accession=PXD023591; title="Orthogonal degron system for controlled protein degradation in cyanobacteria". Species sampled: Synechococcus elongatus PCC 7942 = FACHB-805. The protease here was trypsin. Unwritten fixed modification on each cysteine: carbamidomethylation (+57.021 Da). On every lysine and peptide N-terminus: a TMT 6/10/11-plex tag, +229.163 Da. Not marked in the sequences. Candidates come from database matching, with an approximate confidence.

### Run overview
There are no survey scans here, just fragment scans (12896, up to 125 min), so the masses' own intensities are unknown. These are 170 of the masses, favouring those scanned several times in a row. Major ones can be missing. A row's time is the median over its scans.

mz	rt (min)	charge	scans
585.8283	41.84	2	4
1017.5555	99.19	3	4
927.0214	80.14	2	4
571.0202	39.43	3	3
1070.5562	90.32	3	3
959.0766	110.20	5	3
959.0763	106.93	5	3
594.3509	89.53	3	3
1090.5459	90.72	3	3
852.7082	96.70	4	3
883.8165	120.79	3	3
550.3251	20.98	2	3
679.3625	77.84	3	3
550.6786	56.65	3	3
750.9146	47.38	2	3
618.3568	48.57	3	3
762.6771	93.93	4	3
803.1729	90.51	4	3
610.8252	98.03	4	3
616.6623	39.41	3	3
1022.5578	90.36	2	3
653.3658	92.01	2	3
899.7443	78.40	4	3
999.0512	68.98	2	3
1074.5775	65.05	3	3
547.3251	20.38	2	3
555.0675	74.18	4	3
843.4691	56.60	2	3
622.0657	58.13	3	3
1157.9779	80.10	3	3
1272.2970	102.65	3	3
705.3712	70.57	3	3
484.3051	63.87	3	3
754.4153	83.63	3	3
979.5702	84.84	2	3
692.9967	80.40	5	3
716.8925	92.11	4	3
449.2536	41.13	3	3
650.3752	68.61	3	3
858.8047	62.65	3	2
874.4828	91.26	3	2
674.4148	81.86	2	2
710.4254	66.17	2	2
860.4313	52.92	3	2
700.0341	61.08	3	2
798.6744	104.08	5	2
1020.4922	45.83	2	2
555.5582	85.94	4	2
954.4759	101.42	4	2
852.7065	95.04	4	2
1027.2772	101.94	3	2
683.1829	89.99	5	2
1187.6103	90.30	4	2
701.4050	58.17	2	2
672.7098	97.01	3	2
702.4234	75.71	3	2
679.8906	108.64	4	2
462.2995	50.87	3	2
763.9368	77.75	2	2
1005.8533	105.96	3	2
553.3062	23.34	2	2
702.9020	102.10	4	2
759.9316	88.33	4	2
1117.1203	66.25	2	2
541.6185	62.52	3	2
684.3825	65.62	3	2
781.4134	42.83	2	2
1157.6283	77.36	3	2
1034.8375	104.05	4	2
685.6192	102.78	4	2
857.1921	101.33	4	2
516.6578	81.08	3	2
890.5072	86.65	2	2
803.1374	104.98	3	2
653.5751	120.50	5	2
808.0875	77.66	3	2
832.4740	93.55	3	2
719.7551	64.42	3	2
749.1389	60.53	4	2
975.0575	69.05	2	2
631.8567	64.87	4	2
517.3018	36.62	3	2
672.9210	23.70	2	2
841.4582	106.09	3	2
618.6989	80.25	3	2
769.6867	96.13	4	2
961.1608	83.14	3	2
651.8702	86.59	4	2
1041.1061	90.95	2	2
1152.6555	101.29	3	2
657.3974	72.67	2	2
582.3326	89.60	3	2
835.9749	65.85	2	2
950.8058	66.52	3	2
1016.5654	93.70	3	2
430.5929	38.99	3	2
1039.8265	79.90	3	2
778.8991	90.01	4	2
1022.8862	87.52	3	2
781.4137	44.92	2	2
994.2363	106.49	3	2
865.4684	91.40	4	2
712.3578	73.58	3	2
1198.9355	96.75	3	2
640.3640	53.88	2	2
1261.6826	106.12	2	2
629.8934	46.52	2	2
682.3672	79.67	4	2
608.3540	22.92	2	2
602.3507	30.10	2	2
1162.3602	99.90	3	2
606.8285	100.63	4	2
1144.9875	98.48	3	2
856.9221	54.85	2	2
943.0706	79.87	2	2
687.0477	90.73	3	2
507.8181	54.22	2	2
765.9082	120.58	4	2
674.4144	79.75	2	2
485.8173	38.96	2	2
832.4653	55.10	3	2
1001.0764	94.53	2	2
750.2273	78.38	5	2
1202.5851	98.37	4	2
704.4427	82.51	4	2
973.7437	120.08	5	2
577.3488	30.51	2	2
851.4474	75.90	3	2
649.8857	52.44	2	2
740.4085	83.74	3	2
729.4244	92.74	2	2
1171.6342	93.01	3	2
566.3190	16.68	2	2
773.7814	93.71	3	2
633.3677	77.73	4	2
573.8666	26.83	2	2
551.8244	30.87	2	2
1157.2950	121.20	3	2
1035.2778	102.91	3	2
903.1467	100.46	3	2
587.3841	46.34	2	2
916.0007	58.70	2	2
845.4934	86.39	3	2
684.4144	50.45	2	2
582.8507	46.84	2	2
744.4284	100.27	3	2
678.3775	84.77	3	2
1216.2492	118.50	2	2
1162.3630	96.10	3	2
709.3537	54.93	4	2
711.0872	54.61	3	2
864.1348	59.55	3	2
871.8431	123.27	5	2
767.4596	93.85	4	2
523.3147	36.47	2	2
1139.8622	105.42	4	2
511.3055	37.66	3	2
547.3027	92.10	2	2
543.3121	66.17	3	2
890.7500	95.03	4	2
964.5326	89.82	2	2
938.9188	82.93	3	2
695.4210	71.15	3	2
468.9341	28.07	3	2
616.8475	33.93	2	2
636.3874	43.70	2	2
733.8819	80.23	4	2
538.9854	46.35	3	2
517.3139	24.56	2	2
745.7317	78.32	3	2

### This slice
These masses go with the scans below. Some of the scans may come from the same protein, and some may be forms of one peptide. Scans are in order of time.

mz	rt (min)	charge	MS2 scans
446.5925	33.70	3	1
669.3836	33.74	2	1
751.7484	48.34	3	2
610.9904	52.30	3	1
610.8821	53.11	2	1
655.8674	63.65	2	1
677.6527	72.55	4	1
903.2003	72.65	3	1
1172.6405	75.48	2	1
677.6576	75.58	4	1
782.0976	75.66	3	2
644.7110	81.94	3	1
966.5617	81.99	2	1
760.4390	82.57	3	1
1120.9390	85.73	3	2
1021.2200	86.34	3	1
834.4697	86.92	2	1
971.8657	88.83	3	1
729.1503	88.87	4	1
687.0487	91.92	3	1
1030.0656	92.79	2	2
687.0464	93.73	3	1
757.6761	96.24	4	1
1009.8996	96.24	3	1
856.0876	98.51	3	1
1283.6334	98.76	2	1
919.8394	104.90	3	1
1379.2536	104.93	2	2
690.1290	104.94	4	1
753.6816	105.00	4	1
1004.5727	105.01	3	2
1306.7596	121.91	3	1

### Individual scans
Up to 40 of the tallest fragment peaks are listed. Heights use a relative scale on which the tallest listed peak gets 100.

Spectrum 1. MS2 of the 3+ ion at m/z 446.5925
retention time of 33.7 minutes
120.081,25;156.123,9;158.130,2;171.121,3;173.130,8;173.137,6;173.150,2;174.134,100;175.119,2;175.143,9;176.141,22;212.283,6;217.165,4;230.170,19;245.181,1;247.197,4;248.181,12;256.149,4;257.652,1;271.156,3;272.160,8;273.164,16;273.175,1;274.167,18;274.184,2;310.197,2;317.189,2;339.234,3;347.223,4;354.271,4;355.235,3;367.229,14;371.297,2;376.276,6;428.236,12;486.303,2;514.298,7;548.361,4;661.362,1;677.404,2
ID: HFFETAK 99%
Marked peaks: immonium F 120.081 | tag ion 230.170 | b1 367.229 | b2 514.298 | y1 376.276 | y3 548.361 | a1 339.234 | a2 486.303 | y4 677.404 | b2++ 257.652 | b3 661.362

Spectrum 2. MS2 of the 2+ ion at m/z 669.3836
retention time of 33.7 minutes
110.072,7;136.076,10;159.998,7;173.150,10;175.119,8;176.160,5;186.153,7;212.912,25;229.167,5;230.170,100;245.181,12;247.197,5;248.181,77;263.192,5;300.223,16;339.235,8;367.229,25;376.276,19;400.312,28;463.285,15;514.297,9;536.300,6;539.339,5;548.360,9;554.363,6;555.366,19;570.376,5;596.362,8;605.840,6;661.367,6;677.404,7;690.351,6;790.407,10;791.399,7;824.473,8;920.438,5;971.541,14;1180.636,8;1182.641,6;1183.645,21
The same neutral mass as scan 1, in a different charge state and at about the same time. The peaks in common include that scan's b1, b2, b3, y1, y3 and y4.
ID: HFFETAK 99%
Marked peaks: tag ion 230.170 | b1 367.229 | y1 376.276 | y6 971.541 | b4 790.407 | y3 548.360 | b2 514.297 | a1 339.235 | y5 824.473 | immonium H 110.072 | y4 677.404 | b3 661.367
Another precursor seems to contribute: ETTETESQNYGYK, 3+, precursor 670.00. Ions: y2 539.339 | y3 596.362 | b4 690.351 | b5 791.399 | b6 920.438

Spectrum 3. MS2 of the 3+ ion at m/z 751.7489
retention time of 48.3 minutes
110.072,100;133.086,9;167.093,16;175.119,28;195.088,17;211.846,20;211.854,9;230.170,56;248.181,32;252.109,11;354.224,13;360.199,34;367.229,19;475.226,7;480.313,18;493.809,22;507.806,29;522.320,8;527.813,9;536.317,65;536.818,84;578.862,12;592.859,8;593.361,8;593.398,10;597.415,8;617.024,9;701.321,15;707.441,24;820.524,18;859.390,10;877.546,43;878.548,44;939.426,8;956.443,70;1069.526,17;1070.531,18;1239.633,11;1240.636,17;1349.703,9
ID: HILNLGHGILPGTPEDNAR 99%
Marked peaks: immonium H 110.072 | b8++ 13C 536.818 | y9 956.443 | b8++ 536.317 | tag ion 230.170 | b6 13C 878.548 | b6 877.546 | y3 360.199 | b7++ 507.806 | y1 175.119 | b4 707.441 | b1 367.229 | b2 480.313 | y10 13C 1070.531 | b5 820.524 | y10 1069.526 | int GH 195.088 | int GH-CO 167.093 | y6 701.321 | b4++ 354.224 | y12 1239.633 | int GHG 252.109 | b3 593.398 | y8 859.390 | b9++ 13C 593.361 | b9++ 592.859 | y4 475.226

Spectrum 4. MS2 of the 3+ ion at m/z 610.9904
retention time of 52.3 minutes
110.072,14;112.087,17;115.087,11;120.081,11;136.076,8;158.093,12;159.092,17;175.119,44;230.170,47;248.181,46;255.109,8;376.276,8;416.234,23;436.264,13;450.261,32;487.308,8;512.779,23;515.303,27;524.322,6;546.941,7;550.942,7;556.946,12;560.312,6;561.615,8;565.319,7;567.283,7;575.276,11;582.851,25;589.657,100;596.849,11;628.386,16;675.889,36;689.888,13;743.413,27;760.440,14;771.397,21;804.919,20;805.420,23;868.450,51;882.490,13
ID: GEVLDRPPVWM[Oxidation]MR 60%; alternatively GEVLDRPPVWMM[Oxidation]R 35%
Marked peaks (best match): parent-CH4SO+++ 589.657 | y7-CH4SO 868.450 | tag ion 230.170 | y1 175.119 | b6++ 450.261 | b5 743.413 | b3 515.303 | b2 416.234 | y6-CH4SO 771.397 | immonium R-NH3 112.087 | immonium W 159.092 | b4 628.386 | b10++ 689.888 | b6-NH3 882.490 | y1-NH3 158.093 | y4-CH4SO 575.276 | b9++ 596.849 | a3 487.308

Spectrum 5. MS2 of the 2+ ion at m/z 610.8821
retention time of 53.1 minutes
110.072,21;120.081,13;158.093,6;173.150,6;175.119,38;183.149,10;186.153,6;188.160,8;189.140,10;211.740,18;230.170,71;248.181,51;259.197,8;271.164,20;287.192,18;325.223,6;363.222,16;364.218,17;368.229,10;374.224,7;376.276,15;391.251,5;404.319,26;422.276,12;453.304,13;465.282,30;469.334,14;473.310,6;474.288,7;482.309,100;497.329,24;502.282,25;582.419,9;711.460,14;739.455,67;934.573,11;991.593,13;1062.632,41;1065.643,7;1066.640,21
ID: GPILEPPIR 99%
Marked peaks: y4 482.309 | tag ion 230.170 | b5 739.455 | y1 175.119 | y4-NH3 465.282 | b3 497.329 | b1 287.192 | a5 711.460 | a3 469.334 | y8 934.573 | y3-NH3 368.229 | a1 259.197 | y1-NH3 158.093

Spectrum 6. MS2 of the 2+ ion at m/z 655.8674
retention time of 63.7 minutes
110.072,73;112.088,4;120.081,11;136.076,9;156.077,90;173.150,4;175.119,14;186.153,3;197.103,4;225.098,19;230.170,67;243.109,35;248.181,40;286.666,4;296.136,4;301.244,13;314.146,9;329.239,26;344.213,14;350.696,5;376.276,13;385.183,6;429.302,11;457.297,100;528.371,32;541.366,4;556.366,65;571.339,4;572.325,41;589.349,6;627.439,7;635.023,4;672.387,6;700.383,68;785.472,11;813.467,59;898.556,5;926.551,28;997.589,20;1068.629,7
ID: NLDQLLAASH 99%
Marked peaks: b2 457.297 | y1 156.077 | immonium H 110.072 | b4 700.383 | tag ion 230.170 | b5 813.467 | b3 572.325 | y2 243.109 | b6 926.551 | b7 997.589 | y2-H2O 225.098 | b1 344.213 | a2 429.302 | a5 785.472 | y3 314.146 | b8 1068.629 | a4 672.387 | y4 385.183 | a6 898.556 | y3-H2O 296.136

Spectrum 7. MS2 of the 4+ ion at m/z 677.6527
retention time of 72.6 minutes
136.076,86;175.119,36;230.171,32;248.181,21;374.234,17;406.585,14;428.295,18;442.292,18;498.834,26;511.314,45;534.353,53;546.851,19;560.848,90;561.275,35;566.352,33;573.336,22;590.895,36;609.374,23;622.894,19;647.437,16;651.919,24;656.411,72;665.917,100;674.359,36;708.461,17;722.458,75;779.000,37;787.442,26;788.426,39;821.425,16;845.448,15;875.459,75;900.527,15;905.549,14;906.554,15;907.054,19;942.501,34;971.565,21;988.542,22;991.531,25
ID: AKHPEVPLILYISGSAGVLER 99%
Marked peaks: b8++ 665.917 | b6++ 560.848 | immonium Y 136.076 | y9 875.459 | b9++ 722.458 | b5++ 511.314 | y8 788.426 | b10++ 779.000 | y1 175.119 | tag ion 230.171 | b7++ 609.374 | y10 988.542 | y5 573.336 | b6+++ 374.234 | b7+++ 406.585

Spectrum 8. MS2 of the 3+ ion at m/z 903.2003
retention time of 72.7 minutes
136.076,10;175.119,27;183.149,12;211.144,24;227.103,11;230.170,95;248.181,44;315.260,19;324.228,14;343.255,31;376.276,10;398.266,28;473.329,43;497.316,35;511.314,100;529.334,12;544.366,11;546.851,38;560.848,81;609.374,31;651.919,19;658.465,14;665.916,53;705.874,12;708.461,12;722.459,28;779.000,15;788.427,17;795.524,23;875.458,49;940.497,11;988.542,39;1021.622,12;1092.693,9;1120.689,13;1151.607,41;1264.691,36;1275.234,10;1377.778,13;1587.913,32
Same neutral mass as scan 7, at another charge and at about the same time. Shared peaks include that scan's b7++, b8++, b9++, b10++, y1, y8, y9 and y10.
ID: AKHPEVPLILYISGSAGVLER 99%
Marked peaks: b5++ 511.314 | tag ion 230.170 | b6++ 560.848 | b8++ 665.916 | y9 875.458 | y11 1151.607 | y10 988.542 | y12 1264.691 | y15 1587.913 | b7++ 609.374 | b3++ 398.266 | b9++ 722.459 | y1 175.119 | int PL 211.144 | b3 795.524 | y8 788.427 | b10++ 779.000 | b2 658.465 | int PLI 324.228 | y13 1377.778 | b6 1120.689 | b5 1021.622 | int PL-CO 183.149 | int PE 227.103 | immonium Y 136.076 | a6 1092.693

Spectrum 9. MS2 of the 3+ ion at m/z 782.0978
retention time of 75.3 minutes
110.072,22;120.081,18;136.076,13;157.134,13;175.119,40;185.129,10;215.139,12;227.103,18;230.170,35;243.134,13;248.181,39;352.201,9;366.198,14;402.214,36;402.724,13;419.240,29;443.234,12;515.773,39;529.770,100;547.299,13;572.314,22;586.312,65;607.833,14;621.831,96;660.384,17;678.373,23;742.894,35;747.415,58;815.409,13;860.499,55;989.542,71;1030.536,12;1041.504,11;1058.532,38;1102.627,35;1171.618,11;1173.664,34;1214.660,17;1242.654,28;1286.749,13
ID: ERSETPELAIEISLQPFR 99%
Marked peaks: b7++ 529.770 | b9++ 621.831 | y8 989.542 | b8++ 586.312 | y6 747.415 | y7 860.499 | y1 175.119 | b7 1058.532 | y3-NH3 402.214 | y9 1102.627 | b11++ 742.894 | tag ion 230.170 | y10 1173.664 | y3 419.240 | b9 1242.654 | b10++ 678.373 | immonium F 120.081 | int PE 227.103 | a9 1214.660 | y5 660.384 | b4++ 366.198 | b5-NH3 815.409 | int LA-CO 157.134 | int EL 243.134 | y11 1286.749 | y4 547.299 | int EL-CO 215.139 | a7 1030.536 | b8 1171.618 | b7-NH3 1041.504 | int LA 185.129

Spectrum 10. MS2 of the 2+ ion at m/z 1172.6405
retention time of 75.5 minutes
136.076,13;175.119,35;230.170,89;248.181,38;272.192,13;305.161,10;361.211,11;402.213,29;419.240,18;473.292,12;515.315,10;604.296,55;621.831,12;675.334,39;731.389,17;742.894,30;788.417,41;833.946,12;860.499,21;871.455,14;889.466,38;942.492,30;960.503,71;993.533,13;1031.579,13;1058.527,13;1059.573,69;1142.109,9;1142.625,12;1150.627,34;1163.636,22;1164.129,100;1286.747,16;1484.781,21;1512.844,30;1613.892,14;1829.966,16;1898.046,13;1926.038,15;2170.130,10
Same neutral mass as scan 9, in a different charge state and at about the same time. The peaks in common include scan 9's b7, b9++, b11++, y1, y3, y7 and y11.
ID: ERSETPELAIEISLQPFR 99%
Marked peaks: parent-NH3++ 1164.129 | tag ion 230.170 | y1 175.119 | b11++ 742.894 | y13 1512.844 | y3-NH3 402.213 | parent-H2O++ 1163.636 | y7 860.499 | b11 1484.781 | y3 419.240 | b4 731.389 | y16 1829.966 | y11 1286.747 | b15 1926.038 | y14 1613.892 | b7 1058.527 | a15 1898.046 | y17++ 993.533 | b9++ 621.831 | b13-H2O++ 833.946 | y2-NH3 305.161 | b2 515.315

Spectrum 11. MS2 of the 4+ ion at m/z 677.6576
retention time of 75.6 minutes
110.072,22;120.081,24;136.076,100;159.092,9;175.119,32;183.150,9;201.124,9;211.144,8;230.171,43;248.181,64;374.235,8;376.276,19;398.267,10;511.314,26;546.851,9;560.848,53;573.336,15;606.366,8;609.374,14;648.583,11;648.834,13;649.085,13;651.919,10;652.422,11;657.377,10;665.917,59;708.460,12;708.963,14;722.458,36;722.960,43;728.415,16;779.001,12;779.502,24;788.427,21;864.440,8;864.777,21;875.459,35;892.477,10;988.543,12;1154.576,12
The same precursor as scan 7, but 3 min later. Recurring here: that scan's b8++, b9++, b10++, y1, y5, y8, y9 and y10.
ID: AKHPEVPLILYISGSAGVLER 99%
Marked peaks: immonium Y 136.076 | b8++ 665.917 | b6++ 560.848 | tag ion 230.171 | b9++ 13C 722.960 | b9++ 722.458 | y9 875.459 | y1 175.119 | b5++ 511.314 | immonium H 110.072 | y8 788.427 | y5 573.336 | b7++ 609.374 | b10++ 779.001 | y10 988.543 | b3++ 398.267 | int IS 201.124 | int PL-CO 183.150 | int PL 211.144 | b6+++ 374.235

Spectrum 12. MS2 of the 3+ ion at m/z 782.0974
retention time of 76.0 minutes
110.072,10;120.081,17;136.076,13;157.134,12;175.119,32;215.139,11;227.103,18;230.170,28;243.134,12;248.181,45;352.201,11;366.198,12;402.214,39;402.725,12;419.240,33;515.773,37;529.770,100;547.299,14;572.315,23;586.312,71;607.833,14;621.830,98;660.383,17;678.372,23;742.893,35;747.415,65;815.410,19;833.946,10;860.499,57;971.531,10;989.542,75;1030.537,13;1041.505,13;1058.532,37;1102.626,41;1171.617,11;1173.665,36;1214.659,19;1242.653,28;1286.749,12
The same precursor as scan 9. The peaks in common include scan 9's y4, y5, y6, y7, y8, y9, y10 and y11.
ID: ERSETPELAIEISLQPFR 99%
Marked peaks: b7++ 529.770 | b9++ 621.830 | y8 989.542 | b8++ 586.312 | y6 747.415 | y7 860.499 | y9 1102.626 | y3-NH3 402.214 | b7 1058.532 | y10 1173.665 | b11++ 742.893 | y3 419.240 | y1 175.119 | b9 1242.653 | tag ion 230.170 | b10++ 678.372 | b5-NH3 815.410 | a9 1214.659 | int PE 227.103 | y5 660.383 | immonium F 120.081 | y4 547.299 | b7-NH3 1041.505 | a7 1030.537 | y11 1286.749 | int EL 243.134 | b4++ 366.198 | b8 1171.617 | int EL-CO 215.139 | b13-H2O++ 833.946 | y8-H2O 971.531

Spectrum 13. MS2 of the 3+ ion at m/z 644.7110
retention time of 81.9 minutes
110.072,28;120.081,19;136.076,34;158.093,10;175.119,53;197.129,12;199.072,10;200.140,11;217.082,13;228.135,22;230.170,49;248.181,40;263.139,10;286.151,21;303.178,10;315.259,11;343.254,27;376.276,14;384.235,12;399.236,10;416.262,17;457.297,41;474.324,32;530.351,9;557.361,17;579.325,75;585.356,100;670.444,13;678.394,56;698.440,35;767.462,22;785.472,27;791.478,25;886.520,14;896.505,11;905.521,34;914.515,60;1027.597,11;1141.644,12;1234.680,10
ID: INQLSELNLVYLQR 99%
Marked peaks: b3 585.356 | y4 579.325 | b6 914.515 | y5 678.394 | y1 175.119 | tag ion 230.170 | b2 457.297 | b4 698.440 | y7 905.521 | immonium Y 136.076 | b1 343.254 | b5 785.472 | y6 791.478 | b5-H2O 767.462 | int LN 228.135 | y2-NH3 286.151 | a3 557.361 | y3 416.262 | a6 886.520 | a4 670.444 | int SE 217.082 | b8 1141.644 | b6-H2O 896.505 | int LN-CO 200.140 | a1 315.259 | b7 1027.597 | y2 303.178 | int VY 263.139 | y3-NH3 399.236 | int SE-H2O 199.072 | y10 1234.680 | y1-NH3 158.093

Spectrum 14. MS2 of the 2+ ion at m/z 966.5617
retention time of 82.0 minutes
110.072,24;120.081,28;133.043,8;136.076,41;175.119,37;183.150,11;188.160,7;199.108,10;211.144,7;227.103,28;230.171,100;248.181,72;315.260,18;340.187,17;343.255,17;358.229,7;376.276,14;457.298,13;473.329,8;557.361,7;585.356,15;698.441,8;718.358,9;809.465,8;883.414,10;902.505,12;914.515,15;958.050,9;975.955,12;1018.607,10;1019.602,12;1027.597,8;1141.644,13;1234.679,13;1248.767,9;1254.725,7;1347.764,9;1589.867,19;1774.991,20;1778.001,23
Same neutral mass as scan 13, in a different charge state and at about the same time. The peaks in common include that scan's b2, b3, b4, b6, b7, b8, y1 and y10.
ID: INQLSELNLVYLQR 99%
Marked peaks: tag ion 230.171 | immonium Y 136.076 | y1 175.119 | y13 1589.867 | a1 315.260 | b1 343.255 | b6 914.515 | b3 585.356 | b8 1141.644 | b2 457.298 | y10 1234.679 | y8 13C 1019.602 | y8 1018.607 | y11 1347.764 | parent-NH3++ 958.050 | b4 698.441 | b7 1027.597 | a3 557.361 | b9 1254.725

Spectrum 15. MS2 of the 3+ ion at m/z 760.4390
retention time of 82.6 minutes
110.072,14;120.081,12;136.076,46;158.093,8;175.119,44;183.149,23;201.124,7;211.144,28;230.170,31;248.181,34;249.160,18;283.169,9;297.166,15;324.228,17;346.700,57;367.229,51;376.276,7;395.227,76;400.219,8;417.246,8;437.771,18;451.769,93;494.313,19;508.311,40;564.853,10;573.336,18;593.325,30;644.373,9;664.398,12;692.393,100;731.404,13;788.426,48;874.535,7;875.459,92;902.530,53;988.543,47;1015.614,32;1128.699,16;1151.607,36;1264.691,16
Relative to scan 8, this peptide measures about 428.28 Da lighter. Shared peaks include that scan's y1, y8, y9, y10, y11 and y12. Shifted by that mass, divided by the ion's charge: that scan's b5 to 593.325 (b3 here), b5++ to 297.166 (b3++ here), b6 to 692.393 (b4 here), b6++ to 346.700 (b4++ here), b7++ to 395.227 (b5++ here).
ID: HPEVPLILYISGSAGVLER 99%
Marked peaks: b4 692.393 | b6++ 451.769 | y9 875.459 | b5++ 395.227 | b4++ 346.700 | b6 902.530 | b1 367.229 | y8 788.426 | y10 988.543 | immonium Y 136.076 | y1 175.119 | b7++ 508.311 | y11 1151.607 | b7 1015.614 | tag ion 230.170 | b3 593.325 | int PL 211.144 | int PL-CO 183.149 | y5 573.336 | int PLI 324.228 | y12 1264.691 | b8 1128.699 | b3++ 297.166 | immonium H 110.072 | y7 731.404 | a4 664.398 | b8++ 564.853 | y6 644.373 | y3 417.246 | y1-NH3 158.093 | y3-NH3 400.219 | a6 874.535 | int IS 201.124

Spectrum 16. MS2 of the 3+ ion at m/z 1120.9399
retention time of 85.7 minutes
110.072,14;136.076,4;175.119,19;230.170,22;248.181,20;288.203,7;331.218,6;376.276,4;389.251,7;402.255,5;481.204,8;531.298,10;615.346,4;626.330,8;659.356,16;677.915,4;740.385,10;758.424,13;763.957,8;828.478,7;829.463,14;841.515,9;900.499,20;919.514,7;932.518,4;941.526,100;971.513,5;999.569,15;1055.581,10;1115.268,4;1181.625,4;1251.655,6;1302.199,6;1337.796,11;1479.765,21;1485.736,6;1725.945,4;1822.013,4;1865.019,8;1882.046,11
ID: TAEQVAAVHDLDPEEATPFIRPILETLR 99%
Marked peaks: y16++ 941.526 | tag ion 230.170 | b12 1479.765 | b7 900.499 | y1 175.119 | b4 659.356 | b8 999.569 | immonium H 110.072 | b6 829.463 | b5 758.424 | y16 1882.046 | y11-NH3 1337.796 | b3 531.298 | b12++ 740.385 | y18++ 1055.581 | y7 841.515 | y13++ 763.957 | int HDLD 481.204 | y16-NH3 1865.019 | b10++ 626.330 | y14++ 828.478 | y3 389.251 | y2 288.203 | y23++ 1302.199 | b10 1251.655 | b1 331.218 | b2 402.255 | y20++ 1181.625 | parent-NH3+++ 1115.268 | y11++ 677.915 | y16-H2O++ 932.518

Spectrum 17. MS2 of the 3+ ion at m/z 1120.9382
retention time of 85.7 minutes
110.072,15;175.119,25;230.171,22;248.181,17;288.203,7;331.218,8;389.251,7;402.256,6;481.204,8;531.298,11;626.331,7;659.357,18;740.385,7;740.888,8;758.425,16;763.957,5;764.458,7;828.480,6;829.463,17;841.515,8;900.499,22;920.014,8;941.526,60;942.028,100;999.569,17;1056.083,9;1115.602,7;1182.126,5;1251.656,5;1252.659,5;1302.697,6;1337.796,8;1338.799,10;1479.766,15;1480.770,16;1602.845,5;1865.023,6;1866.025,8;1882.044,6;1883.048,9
The same precursor as scan 16 and at about the same time. Shared peaks include scan 16's y1, y2, y3, y7, y13++, y14++, y16 and y16++.
ID: TAEQVAAVHDLDPEEATPFIRPILETLR 99%
Marked peaks: y16++ 13C 942.028 | y16++ 941.526 | y1 175.119 | b7 900.499 | tag ion 230.171 | b4 659.357 | b6 829.463 | b8 999.569 | b12 13C 1480.770 | b5 758.425 | b12 1479.766 | immonium H 110.072 | b3 531.298 | y11-NH3 13C 1338.799 | y16 13C 1883.048 | int HDLD 481.204 | b1 331.218 | y16-NH3 13C 1866.025 | y7 841.515 | b12++ 13C 740.888 | y11-NH3 1337.796 | b12++ 740.385 | y2 288.203 | y3 389.251 | y13++ 13C 764.458 | b10++ 626.331 | y16 1882.044 | y14++ 828.480 | b2 402.256 | y16-NH3 1865.023 | b10 13C 1252.659 | b10 1251.656 | y13++ 763.957

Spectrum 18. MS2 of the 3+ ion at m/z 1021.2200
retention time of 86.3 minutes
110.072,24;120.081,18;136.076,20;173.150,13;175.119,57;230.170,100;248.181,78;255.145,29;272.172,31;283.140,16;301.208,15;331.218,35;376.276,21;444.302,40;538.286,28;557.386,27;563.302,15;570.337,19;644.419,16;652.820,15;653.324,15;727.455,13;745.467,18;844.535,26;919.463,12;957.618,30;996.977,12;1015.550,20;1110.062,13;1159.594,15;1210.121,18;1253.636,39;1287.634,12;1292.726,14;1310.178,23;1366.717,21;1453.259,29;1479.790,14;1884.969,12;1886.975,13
ID: TLLSTVLIGSLAETEGGDRYGEQGIPR 99%
Marked peaks: tag ion 230.170 | y1 175.119 | b2 444.302 | b1 331.218 | y2 272.172 | b7 957.618 | y2-NH3 255.145 | y9++ 538.286 | b3 557.386 | b6 844.535 | immonium Y 136.076 | parent-NH3+++ 1015.550 | y5 570.337 | b5 745.467 | b4 644.419 | y12++ 13C 653.324 | y12++ 652.820 | b5-H2O 727.455 | y8 919.463

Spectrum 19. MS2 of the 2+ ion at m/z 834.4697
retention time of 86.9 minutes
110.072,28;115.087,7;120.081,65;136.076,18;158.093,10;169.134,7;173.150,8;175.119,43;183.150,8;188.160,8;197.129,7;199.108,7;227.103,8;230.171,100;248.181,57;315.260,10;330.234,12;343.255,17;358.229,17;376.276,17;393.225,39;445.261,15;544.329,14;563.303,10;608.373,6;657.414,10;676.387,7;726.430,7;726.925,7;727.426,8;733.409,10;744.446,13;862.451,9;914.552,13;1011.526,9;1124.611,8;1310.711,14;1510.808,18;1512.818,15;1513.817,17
ID: QSVLSLGFVDAFR 99%
Marked peaks: tag ion 230.171 | immonium F 120.081 | y1 175.119 | y3 393.225 | b1 358.229 | b2 445.261 | y12 1310.711 | b3 544.329 | b7 914.552 | b5 744.446 | a1 330.234 | b4 657.414 | y1-NH3 158.093 | y9 1011.526 | y10 1124.611 | b5-NH3 727.426 | b5-H2O 726.430

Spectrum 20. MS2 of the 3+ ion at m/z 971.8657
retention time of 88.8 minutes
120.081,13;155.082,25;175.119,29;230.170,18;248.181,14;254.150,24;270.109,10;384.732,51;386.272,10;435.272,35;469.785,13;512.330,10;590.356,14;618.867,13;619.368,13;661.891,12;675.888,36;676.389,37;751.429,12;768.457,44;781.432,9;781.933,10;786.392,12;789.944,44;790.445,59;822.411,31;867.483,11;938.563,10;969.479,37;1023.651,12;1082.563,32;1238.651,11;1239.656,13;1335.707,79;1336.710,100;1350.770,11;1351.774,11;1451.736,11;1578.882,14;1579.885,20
ID: RLGPDIGLQGNIDPGVLFGSQDFIR 99%
Marked peaks: y12 13C 1336.710 | y12 1335.707 | b13++ 13C 790.445 | b5++ 384.732 | b5 768.457 | b13++ 789.944 | y8 969.479 | b11++ 13C 676.389 | b11++ 675.888 | y3 435.272 | y9 1082.563 | y7 822.411 | y1 175.119 | int GP 155.082 | int PGV 254.150 | b13 13C 1579.885 | tag ion 230.170 | b13 1578.882 | b9++ 590.356 | immonium F 120.081 | b10++ 13C 619.368 | b10++ 618.867 | b7++ 469.785 | y11 13C 1239.656 | b5-NH3 751.429 | b11 13C 1351.774 | y11 1238.651 | b11 1350.770 | b1 386.272 | b13-NH3++ 13C 781.933 | b7 938.563 | int GPD 270.109 | b13-NH3++ 781.432

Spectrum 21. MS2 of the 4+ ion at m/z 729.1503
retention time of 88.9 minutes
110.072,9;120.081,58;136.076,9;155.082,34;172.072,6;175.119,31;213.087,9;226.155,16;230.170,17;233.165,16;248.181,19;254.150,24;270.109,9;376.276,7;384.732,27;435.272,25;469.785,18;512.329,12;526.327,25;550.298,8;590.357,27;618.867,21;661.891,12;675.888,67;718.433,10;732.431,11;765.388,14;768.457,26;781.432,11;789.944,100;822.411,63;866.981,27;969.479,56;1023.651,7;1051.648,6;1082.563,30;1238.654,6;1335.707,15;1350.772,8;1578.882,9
The same neutral mass as scan 20, at another charge and at about the same time. Recurring here: scan 20's b13++, y1, y3, y7, y8, y9, y11 and y12.
ID: RLGPDIGLQGNIDPGVLFGSQDFIR 99%
Marked peaks: b13++ 789.944 | b11++ 675.888 | y7 822.411 | immonium F 120.081 | y8 969.479 | int GP 155.082 | y1 175.119 | y9 1082.563 | b5++ 384.732 | b15++ 866.981 | b9++ 590.357 | b5 768.457 | b8++ 526.327 | y3 435.272 | int PGV 254.150 | b10++ 618.867 | b7++ 469.785 | tag ion 230.170 | y12 1335.707 | y6 765.388 | b13-NH3++ 781.432 | b12++ 732.431 | int GPD 270.109 | b13 1578.882 | int PD 213.087 | y4 550.298 | b11 1350.772 | a8 1023.651 | b8 1051.648 | y11 1238.654 | int GN 172.072

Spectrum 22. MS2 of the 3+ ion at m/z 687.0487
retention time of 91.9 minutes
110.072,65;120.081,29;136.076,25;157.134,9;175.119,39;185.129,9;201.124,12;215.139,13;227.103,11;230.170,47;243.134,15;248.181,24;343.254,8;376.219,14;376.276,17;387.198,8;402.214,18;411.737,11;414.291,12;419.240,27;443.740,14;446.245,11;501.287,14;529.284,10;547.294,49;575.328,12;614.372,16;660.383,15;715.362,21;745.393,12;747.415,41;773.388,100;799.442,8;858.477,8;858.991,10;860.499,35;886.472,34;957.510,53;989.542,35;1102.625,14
Against scan 10, this peptide measures about 285.14 Da lighter. Shared peaks include scan 10's y1, y3 and y7. Shifted by that mass: that scan's b4 to 446.245 (b2 here), b7 to 773.388 (b5 here).
ID: SETPELAIEISLQPFR 98%
Marked peaks: b5 773.388 | b7 957.510 | b3 547.294 | tag ion 230.170 | y6 747.415 | y1 175.119 | y8 989.542 | y7 860.499 | b6 886.472 | immonium F 120.081 | y3 419.240 | y3-NH3 402.214 | int EL 243.134 | y5 660.383 | y9 1102.625 | int EL-CO 215.139 | int IS 201.124 | a5 745.393 | b2 446.245 | int PE 227.103 | b3-H2O 529.284 | int LA-CO 157.134 | int LA 185.129 | a6 858.477

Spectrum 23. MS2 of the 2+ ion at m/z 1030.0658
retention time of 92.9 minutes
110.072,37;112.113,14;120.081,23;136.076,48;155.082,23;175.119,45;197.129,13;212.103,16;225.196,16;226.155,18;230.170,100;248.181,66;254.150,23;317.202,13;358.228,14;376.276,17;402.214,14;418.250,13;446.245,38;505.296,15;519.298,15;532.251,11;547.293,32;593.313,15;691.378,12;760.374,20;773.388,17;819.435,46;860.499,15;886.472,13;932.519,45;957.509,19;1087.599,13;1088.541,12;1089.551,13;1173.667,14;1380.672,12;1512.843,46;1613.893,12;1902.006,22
Same neutral mass as scan 22, at another charge. The peaks in common include that scan's b2, b3, b5, b6, b7, y1 and y7.
ID: SETPELAIEISLQPFR 99%
Marked peaks: tag ion 230.170 | b12 1512.843 | y1 175.119 | b2 446.245 | b3 547.293 | immonium F 120.081 | b7 957.509 | b5 773.388 | a3 519.298 | y7 860.499 | y3-NH3 402.214 | y10 1173.667 | b1 317.202 | a2 418.250 | b6 886.472 | y14 1613.893

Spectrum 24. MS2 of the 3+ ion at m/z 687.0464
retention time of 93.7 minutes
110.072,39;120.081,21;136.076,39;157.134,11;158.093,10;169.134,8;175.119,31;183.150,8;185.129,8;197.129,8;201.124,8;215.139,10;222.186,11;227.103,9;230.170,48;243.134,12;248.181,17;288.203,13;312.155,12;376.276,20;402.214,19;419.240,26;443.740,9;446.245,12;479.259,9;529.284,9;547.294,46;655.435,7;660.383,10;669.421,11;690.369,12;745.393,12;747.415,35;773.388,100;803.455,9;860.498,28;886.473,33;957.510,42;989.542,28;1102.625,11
The same neutral mass as scan 23, in a different charge state. Recurring here: that scan's b2, b3, b5, b6, b7, y1 and y7.
ID: SETPELAIEISLQPFR 95%
Marked peaks: b5 773.388 | tag ion 230.170 | b3 547.294 | b7 957.510 | y6 747.415 | b6 886.473 | y1 175.119 | y8 989.542 | y7 860.498 | y3 419.240 | immonium F 120.081 | y3-NH3 402.214 | int EL 243.134 | b2 446.245 | a5 745.393 | int LA-CO 157.134 | y9 1102.625 | int EL-CO 215.139 | y5 660.383 | y1-NH3 158.093 | int PE 227.103 | b3-H2O 529.284 | int IS 201.124 | int LA 185.129

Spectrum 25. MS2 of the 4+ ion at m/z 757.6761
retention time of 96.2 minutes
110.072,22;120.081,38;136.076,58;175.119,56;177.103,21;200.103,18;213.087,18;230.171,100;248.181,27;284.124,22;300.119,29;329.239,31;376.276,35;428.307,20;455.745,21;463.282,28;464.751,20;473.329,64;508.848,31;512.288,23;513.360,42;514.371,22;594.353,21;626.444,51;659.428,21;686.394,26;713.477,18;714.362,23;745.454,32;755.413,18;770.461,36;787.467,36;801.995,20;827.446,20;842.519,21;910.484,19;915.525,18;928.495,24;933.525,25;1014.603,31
ID: GILISETALAQLQAM[Oxidation]QAQQGTDLLLR 90%
Marked peaks: tag ion 230.171 | y1 175.119 | b4 626.444 | b3 513.360 | y7 787.467 | b8 1014.603 | y4 514.371 | b6 842.519 | b5 713.477 | y8 915.525

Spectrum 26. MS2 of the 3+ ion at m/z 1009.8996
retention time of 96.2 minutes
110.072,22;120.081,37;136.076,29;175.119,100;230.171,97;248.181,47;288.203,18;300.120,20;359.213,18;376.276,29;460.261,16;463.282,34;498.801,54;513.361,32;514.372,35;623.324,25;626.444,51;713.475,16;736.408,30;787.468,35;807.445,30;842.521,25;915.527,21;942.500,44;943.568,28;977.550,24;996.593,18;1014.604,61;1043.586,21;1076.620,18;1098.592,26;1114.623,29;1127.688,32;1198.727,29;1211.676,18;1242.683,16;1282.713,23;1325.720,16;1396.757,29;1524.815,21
Same neutral mass as scan 25, at another charge and at about the same time. Shared peaks include scan 25's b4, b5, b6, b8, y1, y4, y7 and y8.
ID: GILISETALAQLQAM[Oxidation]QAQQGTDLLLR 99%
Marked peaks: y1 175.119 | tag ion 230.171 | b8 1014.604 | b4 626.444 | y4 514.372 | y7 787.468 | b9 1127.688 | b3 513.361 | y10 1114.623 | b10 1198.727 | y13-CH4SO 1396.757 | b7 943.568 | b6 842.521 | y8 915.527 | y14-CH4SO 1524.815 | y9 1043.586 | y2 288.203 | b8-H2O 996.593 | y12-CH4SO 1325.720 | b5 713.475 | y11 1242.683

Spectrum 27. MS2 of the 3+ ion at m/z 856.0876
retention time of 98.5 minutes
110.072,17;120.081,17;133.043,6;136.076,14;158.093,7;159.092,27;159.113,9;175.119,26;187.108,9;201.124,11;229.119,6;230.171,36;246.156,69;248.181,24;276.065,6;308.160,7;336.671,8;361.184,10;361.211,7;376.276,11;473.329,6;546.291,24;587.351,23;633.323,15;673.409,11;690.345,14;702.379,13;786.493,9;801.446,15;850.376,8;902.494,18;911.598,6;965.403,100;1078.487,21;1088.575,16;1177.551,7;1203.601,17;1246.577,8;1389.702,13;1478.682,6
ID: MGQSGCDIVSVDWTVDLLDAR 99%
Marked peaks: b7 965.403 | y2 246.156 | tag ion 230.171 | immonium W 159.092 | y1 175.119 | b3 546.291 | y5 587.351 | b8 1078.487 | y8 902.494 | y10 1203.601 | y9 1088.575 | b4 633.323 | y7 801.446 | b5 690.345 | y12 1389.702 | y6 702.379 | int TV 201.124 | y3 361.184 | int VS 187.108 | int VS-CO 159.113 | b10-H2O 1246.577 | b6 850.376 | b1 361.211 | b9 1177.551 | y1-NH3 158.093 | int CD 276.065 | immonium C(cam) 133.043 | b12 1478.682 | int DI 229.119

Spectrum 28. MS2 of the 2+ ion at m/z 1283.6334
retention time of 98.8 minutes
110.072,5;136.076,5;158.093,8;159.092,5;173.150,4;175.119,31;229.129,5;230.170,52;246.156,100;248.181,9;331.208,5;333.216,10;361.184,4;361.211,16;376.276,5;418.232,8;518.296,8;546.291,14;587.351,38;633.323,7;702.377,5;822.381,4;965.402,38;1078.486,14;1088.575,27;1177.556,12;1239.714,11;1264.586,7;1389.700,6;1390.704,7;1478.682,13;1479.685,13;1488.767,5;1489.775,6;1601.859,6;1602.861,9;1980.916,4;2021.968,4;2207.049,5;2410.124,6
Same neutral mass as scan 27, in a different charge state and at about the same time. Shared peaks include that scan's b12, y1, y2, y3, y5, y6, y9 and y12.
ID: MGQSGCDIVSVDWTVDLLDAR 99%
Marked peaks: y2 246.156 | tag ion 230.170 | y5 587.351 | b7 965.402 | y1 175.119 | y9 1088.575 | b1 361.211 | b3 546.291 | b8 1078.486 | b12 13C 1479.685 | b12 1478.682 | b9 1177.556 | a1 333.216 | y14 13C 1602.861 | b2 418.232 | y1-NH3 158.093 | a3 518.296 | b4 633.323 | y12 13C 1390.704 | b10 1264.586 | y14 1601.859 | y12 1389.700 | y13 13C 1489.775 | immonium W 159.092 | y6 702.377 | y2-NH3 229.129 | y13 1488.767 | y3 361.184

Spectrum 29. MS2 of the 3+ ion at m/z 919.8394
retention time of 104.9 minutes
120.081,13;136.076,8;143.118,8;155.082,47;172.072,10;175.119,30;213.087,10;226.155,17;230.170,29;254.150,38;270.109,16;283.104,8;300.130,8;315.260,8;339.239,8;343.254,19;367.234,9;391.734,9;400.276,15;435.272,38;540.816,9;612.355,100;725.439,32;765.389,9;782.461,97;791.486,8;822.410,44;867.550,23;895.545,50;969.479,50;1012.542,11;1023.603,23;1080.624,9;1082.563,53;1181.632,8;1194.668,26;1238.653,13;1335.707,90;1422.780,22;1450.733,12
Relative to scan 21, the neutral mass is about 156.08 Da lighter. Shared peaks include scan 21's y1, y3, y6, y7, y8, y9, y11 and y12. Shifted by that mass: scan 21's b13 to 1422.780 (b12 here).
ID: LGPDIGLQGNIDPGVLFGSQDFIR 90%
Marked peaks: b4 612.355 | b6 782.461 | y12 1335.707 | y9 1082.563 | y8 969.479 | b7 895.545 | int GP 155.082 | y7 822.410 | int PGV 254.150 | y3 435.272 | b5 725.439 | y1 175.119 | tag ion 230.170 | b10 1194.668 | b8 1023.603 | a7 867.550 | b12 1422.780 | b1 343.254 | int GPD 270.109 | b2 400.276 | immonium F 120.081 | y11 1238.653 | y13 1450.733 | int GN 172.072 | int PD 213.087 | y6 765.389 | b9 1080.624 | int PGVL 367.234 | a1 315.260 | y10 1181.632 | int QGN 300.130

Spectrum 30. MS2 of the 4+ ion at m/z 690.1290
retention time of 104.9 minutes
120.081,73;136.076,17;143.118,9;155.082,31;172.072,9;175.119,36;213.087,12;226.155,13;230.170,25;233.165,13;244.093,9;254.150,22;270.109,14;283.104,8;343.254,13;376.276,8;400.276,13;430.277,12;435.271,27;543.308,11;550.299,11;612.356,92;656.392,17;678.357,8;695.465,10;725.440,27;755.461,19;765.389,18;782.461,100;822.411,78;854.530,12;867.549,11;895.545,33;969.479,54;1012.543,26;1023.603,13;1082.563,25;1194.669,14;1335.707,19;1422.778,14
The same neutral mass as scan 29, in a different charge state and at about the same time. The peaks in common include that scan's b12, y1, y3, y6, y7, y8, y9 and y12.
ID: LGPDIGLQGNIDPGVLFGSQDFIR 99%
Marked peaks: b6 782.461 | b4 612.356 | y7 822.411 | immonium F 120.081 | y8 969.479 | y1 175.119 | b7 895.545 | int GP 155.082 | y3 435.271 | b5 725.440 | y9 1082.563 | tag ion 230.170 | int PGV 254.150 | y12 1335.707 | y6 765.389 | b10 1194.669 | int GPD 270.109 | b12 1422.778 | b2 400.276 | b1 343.254 | b8 1023.603 | int PD 213.087 | a7 867.549 | y4 550.299 | int GN 172.072 | int QD 244.093 | y5 678.357
Another precursor seems to contribute: ANAGLVVYLFENEVPEIQDGVVR, 4+, precursor 690.88. Ions: y4 430.277 | b4 543.308 | b5 656.392 | b6 755.461 | b7 854.530 | y9 1012.543

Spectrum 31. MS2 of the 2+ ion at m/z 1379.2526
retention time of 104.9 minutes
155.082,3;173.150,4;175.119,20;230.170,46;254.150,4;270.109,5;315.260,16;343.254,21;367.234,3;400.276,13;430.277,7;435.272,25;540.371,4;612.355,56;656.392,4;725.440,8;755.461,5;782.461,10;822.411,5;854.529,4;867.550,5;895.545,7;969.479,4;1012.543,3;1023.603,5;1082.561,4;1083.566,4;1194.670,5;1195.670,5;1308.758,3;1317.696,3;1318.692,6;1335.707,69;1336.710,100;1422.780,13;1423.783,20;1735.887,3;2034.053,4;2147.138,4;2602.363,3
The same neutral mass as scan 30, at another charge and at about the same time. Recurring here: that scan's b10, b12, y1, y3, y7, y8, y9 and y12.
ID: LGPDIGLQGNIDPGVLFGSQDFIR 99%
Marked peaks: y12 13C 1336.710 | y12 1335.707 | b4 612.355 | tag ion 230.170 | y3 435.272 | b1 343.254 | b12 13C 1423.783 | y1 175.119 | a1 315.260 | b2 400.276 | b12 1422.780 | b6 782.461 | b5 725.440 | b7 895.545 | b8 1023.603 | b10 13C 1195.670 | b10 1194.670 | a7 867.550 | y7 822.411 | int GPD 270.109 | int PGV 254.150 | y9 13C 1083.566 | y8 969.479 | y9 1082.561 | int PGVL 367.234 | int GP 155.082 | y12-H2O 1317.696

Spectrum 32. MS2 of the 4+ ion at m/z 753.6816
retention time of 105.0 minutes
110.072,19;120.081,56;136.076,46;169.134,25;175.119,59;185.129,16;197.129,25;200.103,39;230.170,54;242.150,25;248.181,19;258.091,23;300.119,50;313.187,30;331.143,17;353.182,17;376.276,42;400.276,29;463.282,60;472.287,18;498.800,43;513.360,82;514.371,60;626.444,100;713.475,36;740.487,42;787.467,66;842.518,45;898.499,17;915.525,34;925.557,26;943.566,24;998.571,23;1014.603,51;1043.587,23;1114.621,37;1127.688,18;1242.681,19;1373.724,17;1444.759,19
Against scan 25, the neutral mass is about 15.98 Da lighter. The peaks in common include that scan's b4, b5, b6, b8, y1, y4, y7 and y8.
ID: GILISETALAQLQAMQAQQGTDLLLR 90%
Marked peaks: b4 626.444 | b3 513.360 | y7 787.467 | y4 514.371 | y1 175.119 | tag ion 230.170 | b8 1014.603 | b6 842.518 | int AQ 200.103 | y10 1114.621 | b5 713.475 | y8 915.525 | int LAQ 313.187 | b2 400.276 | b7-H2O 925.557 | int QL 242.150 | b7 943.566 | y9 1043.587 | y11 1242.681 | y13 1444.759 | b9 1127.688 | y12 1373.724 | y8-NH3 898.499 | int QAM 331.143 | int AL 185.129

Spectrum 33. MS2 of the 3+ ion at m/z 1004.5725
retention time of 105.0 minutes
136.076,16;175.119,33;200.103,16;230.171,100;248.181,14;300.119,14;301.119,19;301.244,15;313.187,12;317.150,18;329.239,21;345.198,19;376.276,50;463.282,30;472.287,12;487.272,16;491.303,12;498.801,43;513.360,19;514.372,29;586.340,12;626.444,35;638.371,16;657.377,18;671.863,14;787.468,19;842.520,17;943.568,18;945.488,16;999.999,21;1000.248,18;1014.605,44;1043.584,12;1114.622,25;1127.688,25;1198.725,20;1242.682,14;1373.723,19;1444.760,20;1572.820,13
Same neutral mass as scan 32, in a different charge state and at about the same time. Recurring here: that scan's y1, y4, y7, y9, y10, y11, y12 and y13.
ID: GILISETALAQLQAMQAQQGTDLLLR 90%
Marked peaks: tag ion 230.171 | b8 1014.605 | b4 626.444 | y1 175.119 | y4 514.372 | b9 1127.688 | y10 1114.622 | b10 1198.725 | y13 1444.760 | b3 513.360 | y7 787.468 | y12 1373.723 | b7 943.568 | b6 842.520 | int AQ 200.103 | y11 1242.682 | y14 1572.820 | y9 1043.584 | int LAQ 313.187

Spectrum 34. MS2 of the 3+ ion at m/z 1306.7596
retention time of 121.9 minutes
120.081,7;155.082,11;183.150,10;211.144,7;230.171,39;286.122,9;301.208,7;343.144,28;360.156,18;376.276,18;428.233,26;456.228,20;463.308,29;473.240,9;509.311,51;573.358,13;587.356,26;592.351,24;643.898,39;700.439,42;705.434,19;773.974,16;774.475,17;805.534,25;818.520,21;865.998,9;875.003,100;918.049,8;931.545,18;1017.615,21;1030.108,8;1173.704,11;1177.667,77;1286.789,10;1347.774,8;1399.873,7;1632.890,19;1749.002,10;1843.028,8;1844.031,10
ID: AFKPDGVILFSDILTPLPGMGIPFDIIESK 90%
Marked peaks: b12++ 875.003 | y8 1177.667 | b5++ 509.311 | b9++ 700.439 | b8++ 643.898 | tag ion 230.171 | y2 463.308 | int PGMG 343.144 | b7++ 587.356 | b3 805.534 | y3 592.351 | b5 1017.615 | y5 818.520 | int PGMGI 456.228 | y4 705.434 | y13 1632.890 | b13++ 931.545 | int PFD 360.156 | y1 376.276 | b10++ 13C 774.475 | b10++ 773.974 | b7 1173.704 | int PG 155.082 | y15 13C 1844.031 | b8 1286.789 | b12 1749.002 | int PL-CO 183.150 | int IPFD 473.240 | b12-H2O++ 865.998 | int PGM 286.122 | y15 1843.028 | y10 1347.774 | b15-NH3++ 1030.108 | b1 301.208 | int PL 211.144 | b9 1399.873 | immonium F 120.081

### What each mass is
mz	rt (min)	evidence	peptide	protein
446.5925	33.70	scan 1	HFFETAK	hemE
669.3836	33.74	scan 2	HFFETAK	hemE
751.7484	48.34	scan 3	HILNLGHGILPGTPEDNAR	hemE
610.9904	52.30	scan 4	GEVLDRPPVWM[Oxidation]MR (site uncertain)	hemE
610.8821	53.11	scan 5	GPILEPPIR	hemE
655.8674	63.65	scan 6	NLDQLLAASH	hemE
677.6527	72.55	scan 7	AKHPEVPLILYISGSAGVLER	hemE
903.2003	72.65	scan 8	AKHPEVPLILYISGSAGVLER	hemE
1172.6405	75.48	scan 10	ERSETPELAIEISLQPFR	hemE
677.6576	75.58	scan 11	AKHPEVPLILYISGSAGVLER	hemE
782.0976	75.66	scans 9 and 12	ERSETPELAIEISLQPFR	hemE
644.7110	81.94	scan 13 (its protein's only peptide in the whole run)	INQLSELNLVYLQR	Heat shock protein DnaJ-like (Q31Q25) (rests on one peptide)
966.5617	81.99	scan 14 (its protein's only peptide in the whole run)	INQLSELNLVYLQR	Heat shock protein DnaJ-like (Q31Q25) (rests on one peptide)
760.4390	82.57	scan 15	HPEVPLILYISGSAGVLER	hemE
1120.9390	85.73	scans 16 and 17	TAEQVAAVHDLDPEEATPFIRPILETLR	hemE
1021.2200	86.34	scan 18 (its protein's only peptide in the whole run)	TLLSTVLIGSLAETEGGDRYGEQGIPR	DUF8166 domain-containing protein (Q31QN5) (rests on one peptide)
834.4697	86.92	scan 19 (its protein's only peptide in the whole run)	QSVLSLGFVDAFR	Exodeoxyribonuclease III (Q31JY2) (rests on one peptide)
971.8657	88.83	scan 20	RLGPDIGLQGNIDPGVLFGSQDFIR	hemE
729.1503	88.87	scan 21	RLGPDIGLQGNIDPGVLFGSQDFIR	hemE
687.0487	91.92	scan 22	SETPELAIEISLQPFR	hemE
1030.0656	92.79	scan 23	SETPELAIEISLQPFR	hemE
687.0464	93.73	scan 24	SETPELAIEISLQPFR	hemE
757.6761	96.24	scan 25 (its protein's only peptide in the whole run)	GILISETALAQLQAM[Oxidation]QAQQGTDLLLR	HesB/YadR/YfhF (Q31PT0) (rests on one peptide)
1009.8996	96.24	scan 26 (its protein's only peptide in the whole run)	GILISETALAQLQAM[Oxidation]QAQQGTDLLLR	HesB/YadR/YfhF (Q31PT0) (rests on one peptide)
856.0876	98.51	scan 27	MGQSGCDIVSVDWTVDLLDAR	hemE
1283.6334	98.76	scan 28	MGQSGCDIVSVDWTVDLLDAR	hemE
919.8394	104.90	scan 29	LGPDIGLQGNIDPGVLFGSQDFIR	hemE
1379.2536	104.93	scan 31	LGPDIGLQGNIDPGVLFGSQDFIR	hemE
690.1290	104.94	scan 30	LGPDIGLQGNIDPGVLFGSQDFIR	hemE
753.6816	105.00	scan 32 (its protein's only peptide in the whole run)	GILISETALAQLQAMQAQQGTDLLLR	HesB/YadR/YfhF (Q31PT0) (rests on one peptide)
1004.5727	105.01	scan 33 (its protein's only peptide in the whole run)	GILISETALAQLQAMQAQQGTDLLLR	HesB/YadR/YfhF (Q31PT0) (rests on one peptide)
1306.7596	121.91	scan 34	AFKPDGVILFSDILTPLPGMGIPFDIIESK	hemE

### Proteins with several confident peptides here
- Scans 1, 2, 3, 4, 5, 6, 7, 8, 9, 10, 11, 12, 15, 16, 17, 20, 21, 22, 23, 24, 27, 28, 29, 30, 31 and 34: 14 peptides of Uroporphyrinogen decarboxylase (hemE, P16891). These scans cover residues 16-28, 49-133, 237-278, 280-304 and 319-354 of its 354 residues.